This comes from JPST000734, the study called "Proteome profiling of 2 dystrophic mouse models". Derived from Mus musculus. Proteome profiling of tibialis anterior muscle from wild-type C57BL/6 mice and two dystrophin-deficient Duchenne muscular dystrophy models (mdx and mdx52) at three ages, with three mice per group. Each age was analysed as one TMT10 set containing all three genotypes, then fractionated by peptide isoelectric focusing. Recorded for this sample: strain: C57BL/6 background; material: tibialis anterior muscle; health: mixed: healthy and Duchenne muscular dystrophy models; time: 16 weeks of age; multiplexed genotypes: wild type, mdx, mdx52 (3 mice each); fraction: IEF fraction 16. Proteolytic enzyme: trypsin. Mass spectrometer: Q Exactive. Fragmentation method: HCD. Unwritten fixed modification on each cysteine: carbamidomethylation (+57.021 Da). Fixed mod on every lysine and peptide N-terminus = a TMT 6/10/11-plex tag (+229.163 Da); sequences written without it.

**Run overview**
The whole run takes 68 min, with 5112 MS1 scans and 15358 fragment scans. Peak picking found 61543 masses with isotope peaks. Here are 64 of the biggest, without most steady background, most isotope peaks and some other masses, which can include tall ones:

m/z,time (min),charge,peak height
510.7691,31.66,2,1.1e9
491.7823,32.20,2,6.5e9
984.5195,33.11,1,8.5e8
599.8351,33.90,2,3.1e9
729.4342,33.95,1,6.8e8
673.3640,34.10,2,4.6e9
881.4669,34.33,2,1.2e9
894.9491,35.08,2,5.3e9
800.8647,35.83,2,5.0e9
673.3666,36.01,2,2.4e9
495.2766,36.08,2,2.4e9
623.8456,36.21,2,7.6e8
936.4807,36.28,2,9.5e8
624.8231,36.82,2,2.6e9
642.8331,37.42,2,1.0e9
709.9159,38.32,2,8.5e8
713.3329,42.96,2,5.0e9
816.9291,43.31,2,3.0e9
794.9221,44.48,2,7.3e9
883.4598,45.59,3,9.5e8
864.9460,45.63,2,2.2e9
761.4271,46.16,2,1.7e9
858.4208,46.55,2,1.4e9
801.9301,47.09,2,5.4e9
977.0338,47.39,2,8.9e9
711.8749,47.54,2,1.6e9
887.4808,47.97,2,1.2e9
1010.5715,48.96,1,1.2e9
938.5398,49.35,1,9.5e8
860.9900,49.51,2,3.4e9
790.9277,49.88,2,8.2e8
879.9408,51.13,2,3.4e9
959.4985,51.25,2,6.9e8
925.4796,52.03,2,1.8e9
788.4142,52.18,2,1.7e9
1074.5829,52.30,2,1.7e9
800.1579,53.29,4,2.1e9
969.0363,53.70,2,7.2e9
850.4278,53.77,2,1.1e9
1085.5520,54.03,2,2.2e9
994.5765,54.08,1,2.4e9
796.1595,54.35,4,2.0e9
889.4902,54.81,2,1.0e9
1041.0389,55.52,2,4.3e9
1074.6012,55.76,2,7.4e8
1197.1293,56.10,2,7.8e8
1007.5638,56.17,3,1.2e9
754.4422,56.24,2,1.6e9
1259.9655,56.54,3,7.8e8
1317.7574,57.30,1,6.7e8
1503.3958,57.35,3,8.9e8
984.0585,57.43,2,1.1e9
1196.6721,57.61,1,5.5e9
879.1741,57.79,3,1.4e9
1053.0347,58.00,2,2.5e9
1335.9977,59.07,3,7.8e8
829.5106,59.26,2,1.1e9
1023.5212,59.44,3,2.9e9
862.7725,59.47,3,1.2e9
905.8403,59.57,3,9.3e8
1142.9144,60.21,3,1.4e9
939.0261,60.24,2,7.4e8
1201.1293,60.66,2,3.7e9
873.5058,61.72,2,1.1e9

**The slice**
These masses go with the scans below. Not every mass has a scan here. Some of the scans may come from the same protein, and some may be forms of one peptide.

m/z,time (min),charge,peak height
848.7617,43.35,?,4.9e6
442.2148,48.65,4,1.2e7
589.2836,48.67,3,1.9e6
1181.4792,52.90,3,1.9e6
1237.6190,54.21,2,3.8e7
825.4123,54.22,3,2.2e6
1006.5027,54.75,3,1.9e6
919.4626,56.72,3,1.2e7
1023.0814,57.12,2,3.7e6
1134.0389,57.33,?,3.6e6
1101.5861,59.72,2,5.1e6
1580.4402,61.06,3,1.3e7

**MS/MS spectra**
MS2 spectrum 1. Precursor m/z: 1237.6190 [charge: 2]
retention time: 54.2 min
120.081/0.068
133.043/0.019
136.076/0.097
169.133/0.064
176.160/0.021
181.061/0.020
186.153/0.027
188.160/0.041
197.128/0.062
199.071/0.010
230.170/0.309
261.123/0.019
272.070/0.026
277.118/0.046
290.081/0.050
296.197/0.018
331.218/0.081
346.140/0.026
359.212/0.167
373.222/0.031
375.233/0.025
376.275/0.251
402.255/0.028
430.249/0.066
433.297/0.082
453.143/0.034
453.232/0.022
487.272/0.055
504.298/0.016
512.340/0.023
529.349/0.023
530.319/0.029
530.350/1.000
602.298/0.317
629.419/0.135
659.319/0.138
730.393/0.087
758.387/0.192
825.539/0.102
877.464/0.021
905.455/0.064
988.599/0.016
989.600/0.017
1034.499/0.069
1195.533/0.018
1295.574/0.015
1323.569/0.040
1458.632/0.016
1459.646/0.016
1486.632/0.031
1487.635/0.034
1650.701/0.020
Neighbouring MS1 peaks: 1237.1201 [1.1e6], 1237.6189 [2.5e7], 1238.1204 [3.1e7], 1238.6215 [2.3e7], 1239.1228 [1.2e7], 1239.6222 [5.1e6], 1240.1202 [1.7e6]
Hits:
1. EAGDGVFECEYYPVVPGK (very strong)
Source protein: Filamin-C (Flnc, Q8VHX6)
Identified fragments: 530.350 = y3, 602.298 = b4, 230.170 = cleaved tag, 376.275 = y1, 758.387 = b6, 359.212 = b1, 659.319 = b5, 629.419 = y4, 825.539 = y6, 136.076 = Y immonium, 730.393 = a6, 433.297 = y2, 331.218 = a1, 1034.499 = b8, 120.081 = F immonium, 430.249 = b2, 169.133 = PV-CO internal, 905.455 = b7, 197.128 = PV internal, 487.272 = b3, 290.081 = EC internal, 277.118 = FE internal, 1323.569 = b10, 1487.635 = b11 isotope, 453.143 = CEY internal, 1486.632 = b11, 402.255 = a2, 272.070 = EC-H2O internal, 512.340 = y3-H2O, 877.464 = a7, 261.123 = YP internal, 133.043 = C(cam) immonium, 296.197 = PVV internal, 989.600 = y7 isotope, 988.599 = y7, 1459.646 = a11 isotope, 1458.632 = a11, 1295.574 = a10

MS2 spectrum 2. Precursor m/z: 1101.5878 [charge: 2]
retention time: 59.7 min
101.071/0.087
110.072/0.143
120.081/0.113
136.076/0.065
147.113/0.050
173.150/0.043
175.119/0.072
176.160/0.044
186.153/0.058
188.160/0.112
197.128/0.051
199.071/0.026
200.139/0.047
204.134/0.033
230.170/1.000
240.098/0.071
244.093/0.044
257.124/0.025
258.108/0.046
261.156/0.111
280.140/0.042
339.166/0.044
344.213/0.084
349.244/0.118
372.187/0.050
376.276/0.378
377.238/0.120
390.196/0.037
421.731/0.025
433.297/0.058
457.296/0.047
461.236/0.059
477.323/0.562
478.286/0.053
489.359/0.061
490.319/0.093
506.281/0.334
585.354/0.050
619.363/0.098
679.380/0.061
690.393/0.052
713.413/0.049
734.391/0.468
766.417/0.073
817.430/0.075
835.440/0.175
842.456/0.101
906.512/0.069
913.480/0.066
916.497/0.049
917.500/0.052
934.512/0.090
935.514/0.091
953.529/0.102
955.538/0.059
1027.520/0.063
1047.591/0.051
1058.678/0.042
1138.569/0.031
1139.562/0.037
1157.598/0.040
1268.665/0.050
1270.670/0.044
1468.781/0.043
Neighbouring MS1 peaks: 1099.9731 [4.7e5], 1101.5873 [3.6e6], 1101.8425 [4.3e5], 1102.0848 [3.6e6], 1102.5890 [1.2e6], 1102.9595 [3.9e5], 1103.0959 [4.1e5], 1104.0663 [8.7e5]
Hits:
1. FQ(deam)LDTVLQNFSSDTK (very strong)
Source protein: Nebulin (Neb, A0A571BF58)
Identified fragments: 230.170 = cleaved tag, 477.323 = y2, 734.391 = b4, 376.276 = y1, 506.281 = b2, 835.440 = b5, 377.238 = b1, 349.244 = a1, 120.081 = F immonium, 619.363 = b3, 935.514 = b6 isotope, 934.512 = b6, 101.071 = Q immonium, 817.430 = b5-H2O, 766.417 = y5, 906.512 = a6, 913.480 = y6, 1027.520 = y7, 679.380 = y4, 478.286 = a2, 917.500 = b6-H2O isotope, 1047.591 = b7, 1268.665 = y9, 916.497 = b6-H2O, 1468.781 = y11

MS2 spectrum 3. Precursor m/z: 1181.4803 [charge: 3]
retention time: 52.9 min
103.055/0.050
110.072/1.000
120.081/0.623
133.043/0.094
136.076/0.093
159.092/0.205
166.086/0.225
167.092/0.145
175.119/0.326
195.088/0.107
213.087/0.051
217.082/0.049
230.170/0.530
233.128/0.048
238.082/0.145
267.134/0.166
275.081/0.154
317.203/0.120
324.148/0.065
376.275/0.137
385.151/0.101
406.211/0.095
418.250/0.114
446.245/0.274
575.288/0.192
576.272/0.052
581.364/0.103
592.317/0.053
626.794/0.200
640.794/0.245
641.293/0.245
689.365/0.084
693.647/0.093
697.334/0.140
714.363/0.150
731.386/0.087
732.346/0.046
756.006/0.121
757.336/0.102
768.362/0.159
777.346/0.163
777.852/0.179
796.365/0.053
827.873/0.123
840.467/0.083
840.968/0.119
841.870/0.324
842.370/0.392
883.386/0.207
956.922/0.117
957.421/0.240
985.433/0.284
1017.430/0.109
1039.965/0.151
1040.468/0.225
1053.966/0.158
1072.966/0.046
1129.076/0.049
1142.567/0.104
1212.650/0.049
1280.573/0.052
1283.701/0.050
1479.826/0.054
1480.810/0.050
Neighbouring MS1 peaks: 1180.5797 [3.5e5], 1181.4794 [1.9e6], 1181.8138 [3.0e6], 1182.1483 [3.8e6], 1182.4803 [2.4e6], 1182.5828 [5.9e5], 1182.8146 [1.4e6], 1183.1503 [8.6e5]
Hits:
1. SEERPYCEICEM(ox)FGHWATNCNDDETF (strong)
Source protein: CAP-Gly domain-containing linker protein 1 (Clip1, Q922J3)
Identified fragments: 110.072 = H immonium, 120.081 = F immonium, 230.170 = cleaved tag, 842.370 = b11²⁺ isotope, 841.870 = b11²⁺, 446.245 = b2, 640.794 = b8²⁺, 641.293 = b8²⁺ isotope, 166.086 = y1, 159.092 = W immonium, 575.288 = b3, 777.852 = b10²⁺ isotope, 267.134 = y2, 777.346 = b10²⁺, 275.081 = NC internal, 714.363 = b4-NH3, 167.092 = GH-CO internal, 697.334 = b9²⁺, 317.203 = b1, 418.250 = a2, 1017.430 = b14²⁺, 195.088 = GH internal, 406.211 = b5-NH3²⁺, 133.043 = C(cam) immonium, 136.076 = Y immonium, 731.386 = b4, 324.148 = HW internal, 576.272 = b7²⁺, 1280.573 = b8

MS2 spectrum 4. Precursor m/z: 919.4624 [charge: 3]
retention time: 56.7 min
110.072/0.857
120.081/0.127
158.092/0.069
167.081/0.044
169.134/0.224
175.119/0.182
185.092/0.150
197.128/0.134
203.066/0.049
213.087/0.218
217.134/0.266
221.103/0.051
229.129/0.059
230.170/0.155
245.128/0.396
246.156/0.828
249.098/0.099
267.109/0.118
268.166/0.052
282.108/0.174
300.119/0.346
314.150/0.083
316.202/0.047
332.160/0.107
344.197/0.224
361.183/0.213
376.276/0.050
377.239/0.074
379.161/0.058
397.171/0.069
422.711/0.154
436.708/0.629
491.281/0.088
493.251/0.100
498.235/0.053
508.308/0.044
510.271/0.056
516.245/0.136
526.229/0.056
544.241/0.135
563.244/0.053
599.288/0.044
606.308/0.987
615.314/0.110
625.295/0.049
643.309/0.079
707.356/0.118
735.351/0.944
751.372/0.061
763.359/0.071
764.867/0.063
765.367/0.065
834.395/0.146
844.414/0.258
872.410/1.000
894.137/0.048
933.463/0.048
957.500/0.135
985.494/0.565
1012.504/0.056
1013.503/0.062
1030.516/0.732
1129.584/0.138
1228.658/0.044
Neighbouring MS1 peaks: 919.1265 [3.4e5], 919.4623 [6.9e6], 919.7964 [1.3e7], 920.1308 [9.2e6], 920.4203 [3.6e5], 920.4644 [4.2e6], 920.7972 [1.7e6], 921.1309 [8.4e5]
Hits:
1. FNDEHIPDSPFVVPVASLSDDAR (very strong)
Source protein: Filamin-C (Flnc, Q8VHX6)
Identified fragments: 872.410 = b5, 606.308 = b3, 735.351 = b4, 110.072 = H immonium, 246.156 = y2, 1030.516 = y10, 436.708 = b5²⁺, 985.494 = b6, 245.128 = PF internal, 300.119 = PDS internal, 217.134 = PF-CO internal, 844.414 = a5, 344.197 = PFV internal, 169.134 = VP-CO internal, 213.087 = PD internal, 361.183 = y3, 175.119 = y1, 282.108 = PDS-H2O internal, 230.170 = cleaved tag, 185.092 = SP internal, 834.395 = y8, 1129.584 = y11, 544.241 = PDSPF internal, 957.500 = a6, 197.128 = VP internal, 120.081 = F immonium, 707.356 = a4, 267.109 = EH internal, 332.160 = SPF internal, 493.251 = b6²⁺, 249.098 = EH-H2O internal, 491.281 = b2, 314.150 = SPF-H2O internal, 643.309 = PDSPFV internal, 377.239 = b1, 763.359 = y7, 158.092 = y1-NH3, 397.171 = PDSP internal, 765.367 = b11²⁺ isotope, 764.867 = b11²⁺, 1013.503 = y10-H2O isotope, 229.129 = y2-NH3, 1012.504 = y10-H2O, 563.244 = y5, 268.166 = PVA internal, 203.066 = DS internal, 933.463 = y9, 167.081 = SP-H2O internal, 1228.658 = y12, 599.288 = b8²⁺

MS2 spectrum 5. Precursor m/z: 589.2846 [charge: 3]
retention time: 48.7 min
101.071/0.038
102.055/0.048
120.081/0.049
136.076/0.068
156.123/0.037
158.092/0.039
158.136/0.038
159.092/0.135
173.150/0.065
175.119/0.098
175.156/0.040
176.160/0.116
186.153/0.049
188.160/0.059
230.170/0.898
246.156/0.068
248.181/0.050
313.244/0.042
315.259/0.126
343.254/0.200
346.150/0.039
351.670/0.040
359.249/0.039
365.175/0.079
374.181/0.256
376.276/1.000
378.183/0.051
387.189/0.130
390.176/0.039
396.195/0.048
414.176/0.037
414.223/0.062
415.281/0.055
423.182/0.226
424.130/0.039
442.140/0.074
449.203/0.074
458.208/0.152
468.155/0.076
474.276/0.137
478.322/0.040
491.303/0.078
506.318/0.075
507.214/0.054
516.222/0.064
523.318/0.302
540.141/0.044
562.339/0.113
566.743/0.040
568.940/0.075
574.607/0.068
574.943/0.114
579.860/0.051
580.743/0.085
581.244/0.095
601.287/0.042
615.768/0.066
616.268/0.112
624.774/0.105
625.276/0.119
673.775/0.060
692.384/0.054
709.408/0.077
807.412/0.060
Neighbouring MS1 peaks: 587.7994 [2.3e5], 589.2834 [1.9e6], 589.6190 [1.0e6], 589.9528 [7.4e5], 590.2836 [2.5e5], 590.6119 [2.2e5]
Hits:
1. LYTEDWEADK with a calcium ion in place of two protons (+37.947 Da); the site is not settled (strong)
Source protein: Nebulin (Neb, A0A571BF58)
Identified fragments: 376.276 = y1, 230.170 = cleaved tag, 343.254 = b1, 458.208 = y5²⁺, 474.276 = y2-NH3, 159.092 = W immonium, 315.259 = a1, 562.339 = y3, 491.303 = y2, 506.318 = b2, 449.203 = y5-H2O²⁺, 246.156 = y2²⁺, 136.076 = Y immonium, 507.214 = y6-NH3²⁺, 102.055 = E immonium, 540.141 = DWE(ca)A internal, 478.322 = a2, 359.249 = y1-NH3

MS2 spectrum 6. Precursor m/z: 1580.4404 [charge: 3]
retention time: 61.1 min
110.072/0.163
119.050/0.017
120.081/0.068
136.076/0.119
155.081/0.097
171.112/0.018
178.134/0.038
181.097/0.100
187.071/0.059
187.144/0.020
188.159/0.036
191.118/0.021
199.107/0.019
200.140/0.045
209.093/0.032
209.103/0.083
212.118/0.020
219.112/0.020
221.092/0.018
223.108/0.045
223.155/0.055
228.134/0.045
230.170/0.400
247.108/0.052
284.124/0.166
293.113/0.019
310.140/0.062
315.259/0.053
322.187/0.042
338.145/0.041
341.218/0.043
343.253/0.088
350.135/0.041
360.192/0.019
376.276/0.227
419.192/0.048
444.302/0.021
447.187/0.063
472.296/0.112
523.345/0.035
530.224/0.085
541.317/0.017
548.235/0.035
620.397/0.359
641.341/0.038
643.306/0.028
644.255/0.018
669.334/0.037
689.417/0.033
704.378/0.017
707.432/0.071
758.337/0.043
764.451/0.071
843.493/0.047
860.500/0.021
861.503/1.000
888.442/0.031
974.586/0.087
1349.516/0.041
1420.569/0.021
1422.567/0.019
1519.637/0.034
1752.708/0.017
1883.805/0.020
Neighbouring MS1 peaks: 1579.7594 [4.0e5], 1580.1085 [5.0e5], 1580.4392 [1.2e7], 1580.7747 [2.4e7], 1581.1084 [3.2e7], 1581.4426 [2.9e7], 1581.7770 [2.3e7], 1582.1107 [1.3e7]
Hits: no confident match

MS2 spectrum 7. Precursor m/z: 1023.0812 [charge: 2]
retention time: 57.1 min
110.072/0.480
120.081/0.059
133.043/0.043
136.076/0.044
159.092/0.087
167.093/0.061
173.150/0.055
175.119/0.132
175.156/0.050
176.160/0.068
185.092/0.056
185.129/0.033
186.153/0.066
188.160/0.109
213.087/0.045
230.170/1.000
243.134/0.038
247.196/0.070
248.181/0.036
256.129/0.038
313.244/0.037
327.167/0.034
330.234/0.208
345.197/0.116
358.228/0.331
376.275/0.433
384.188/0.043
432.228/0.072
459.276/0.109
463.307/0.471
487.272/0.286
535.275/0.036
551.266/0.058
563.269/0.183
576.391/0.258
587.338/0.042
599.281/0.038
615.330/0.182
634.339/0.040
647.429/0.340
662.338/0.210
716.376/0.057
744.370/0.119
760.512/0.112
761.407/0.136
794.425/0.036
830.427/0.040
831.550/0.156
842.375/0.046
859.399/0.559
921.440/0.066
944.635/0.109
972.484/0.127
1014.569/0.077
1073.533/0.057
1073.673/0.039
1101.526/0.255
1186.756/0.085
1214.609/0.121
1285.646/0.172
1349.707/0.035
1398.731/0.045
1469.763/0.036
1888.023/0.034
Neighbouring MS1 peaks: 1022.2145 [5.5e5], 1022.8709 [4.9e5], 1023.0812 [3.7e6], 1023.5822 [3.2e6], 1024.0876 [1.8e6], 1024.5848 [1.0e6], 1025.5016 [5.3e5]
Hits:
1. QEQEDLELAIALSK (very strong)
Source protein: Epidermal growth factor receptor substrate 15-like 1 (Eps15l1, Q60902) (or a close relative)
Identified fragments: 230.170 = cleaved tag, 859.399 = b5, 463.307 = y2, 376.275 = y1, 647.429 = y4, 358.228 = b1, 487.272 = b2, 576.391 = y3, 1101.526 = b7, 330.234 = a1, 615.330 = b3, 1285.646 = b9, 831.550 = y6, 972.484 = b6, 1214.609 = b8, 744.370 = b4, 760.512 = y5, 459.276 = a2, 944.635 = y7, 1186.756 = y9, 1014.569 = precursor-NH3²⁺, 716.376 = a4, 1073.533 = a7, 842.375 = b5-NH3, 1398.731 = b10, 587.338 = a3, 1073.673 = y8, 243.134 = LE internal, 1469.763 = b11, 185.129 = LA internal
Further peaks fit a co-eluting peptide: DSMVVCWGHPDSDGGSEIINYIVER [z=3] - 175.119 = y1, 432.228 = b2, 563.269 = b3, 662.338 = b4, 761.407 = b5, 921.440 = b6, 1349.707 = y12

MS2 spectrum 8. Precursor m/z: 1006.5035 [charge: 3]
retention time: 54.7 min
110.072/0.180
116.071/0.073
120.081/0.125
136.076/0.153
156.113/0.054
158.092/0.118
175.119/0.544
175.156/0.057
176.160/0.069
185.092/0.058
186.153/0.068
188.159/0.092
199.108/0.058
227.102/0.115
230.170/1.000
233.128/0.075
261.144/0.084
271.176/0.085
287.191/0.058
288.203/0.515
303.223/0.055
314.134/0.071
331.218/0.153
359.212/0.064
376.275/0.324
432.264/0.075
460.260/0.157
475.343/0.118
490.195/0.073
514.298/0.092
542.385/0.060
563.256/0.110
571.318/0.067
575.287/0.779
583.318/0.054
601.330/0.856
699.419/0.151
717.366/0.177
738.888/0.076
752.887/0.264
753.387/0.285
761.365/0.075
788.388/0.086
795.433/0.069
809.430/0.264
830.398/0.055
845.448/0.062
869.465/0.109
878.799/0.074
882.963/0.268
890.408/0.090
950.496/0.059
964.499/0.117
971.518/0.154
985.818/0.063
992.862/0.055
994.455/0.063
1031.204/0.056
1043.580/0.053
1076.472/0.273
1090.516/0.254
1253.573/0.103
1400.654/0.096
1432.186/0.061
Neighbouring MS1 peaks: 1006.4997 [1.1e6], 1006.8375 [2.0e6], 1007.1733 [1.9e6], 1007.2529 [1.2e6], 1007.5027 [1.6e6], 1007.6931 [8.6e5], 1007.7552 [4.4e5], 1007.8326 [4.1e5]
Hits:
1. TEDWEADKALFYPYNDSPELR (very strong)
Source protein: Nebulin (Neb, A0A571BF58)
Identified fragments: 230.170 = cleaved tag, 601.330 = y5, 575.287 = b3, 175.119 = y1, 288.203 = y2, 753.387 = b9²⁺ isotope, 1076.472 = b7, 882.963 = b11²⁺, 752.887 = b9²⁺, 809.430 = b10²⁺, 1090.516 = y9, 717.366 = b8²⁺, 460.260 = b2, 971.518 = y14²⁺, 136.076 = Y immonium, 331.218 = b1, 120.081 = F immonium, 158.092 = y1-NH3, 964.499 = b12²⁺, 227.102 = PE internal, 1253.573 = y10, 1400.654 = y11, 514.298 = y4, 890.408 = b5, 271.176 = y2-NH3, 761.365 = b4, 432.264 = a2, 490.195 = PYND internal, 314.134 = SPE internal, 542.385 = KAL internal, 199.108 = PE-CO internal, 185.092 = SP internal, 830.398 = y7, 303.223 = a1, 583.318 = y5-H2O

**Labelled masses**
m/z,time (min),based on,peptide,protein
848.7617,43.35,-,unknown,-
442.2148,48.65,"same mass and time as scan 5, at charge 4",LYTEDWEADK with a calcium ion in place of two protons (+37.947 Da) (unlocalised),Neb
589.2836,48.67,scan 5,"LYTEDWEADK, carrying a calcium ion in place of two protons (+37.947 Da) at an undetermined site",Neb
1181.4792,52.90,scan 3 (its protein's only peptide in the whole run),SEERPYCEICEM(ox)FGHWATNCNDDETF,Clip1 (rests on one peptide)
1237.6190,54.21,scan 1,EAGDGVFECEYYPVVPGK,Flnc
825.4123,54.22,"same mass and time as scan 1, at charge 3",EAGDGVFECEYYPVVPGK,Flnc
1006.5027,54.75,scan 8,TEDWEADKALFYPYNDSPELR,Neb
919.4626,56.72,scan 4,FNDEHIPDSPFVVPVASLSDDAR,Flnc
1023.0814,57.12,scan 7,QEQEDLELAIALSK,Eps15l1 (or a close relative)
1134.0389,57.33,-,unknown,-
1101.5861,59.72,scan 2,FQ(deam)LDTVLQNFSSDTK,Neb
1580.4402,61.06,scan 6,unknown,-

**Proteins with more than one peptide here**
- Scans 1 and 4: 2 peptides of Filamin-C (Flnc, Q8VHX6). These scans cover residues 528-545 and 2388-2410 of its 2726 residues.
- Scans 2, 5 and 8: 3 peptides of Nebulin (Neb, A0A571BF58). These scans cover residues 201-223 and 402-416 of its 7523 residues.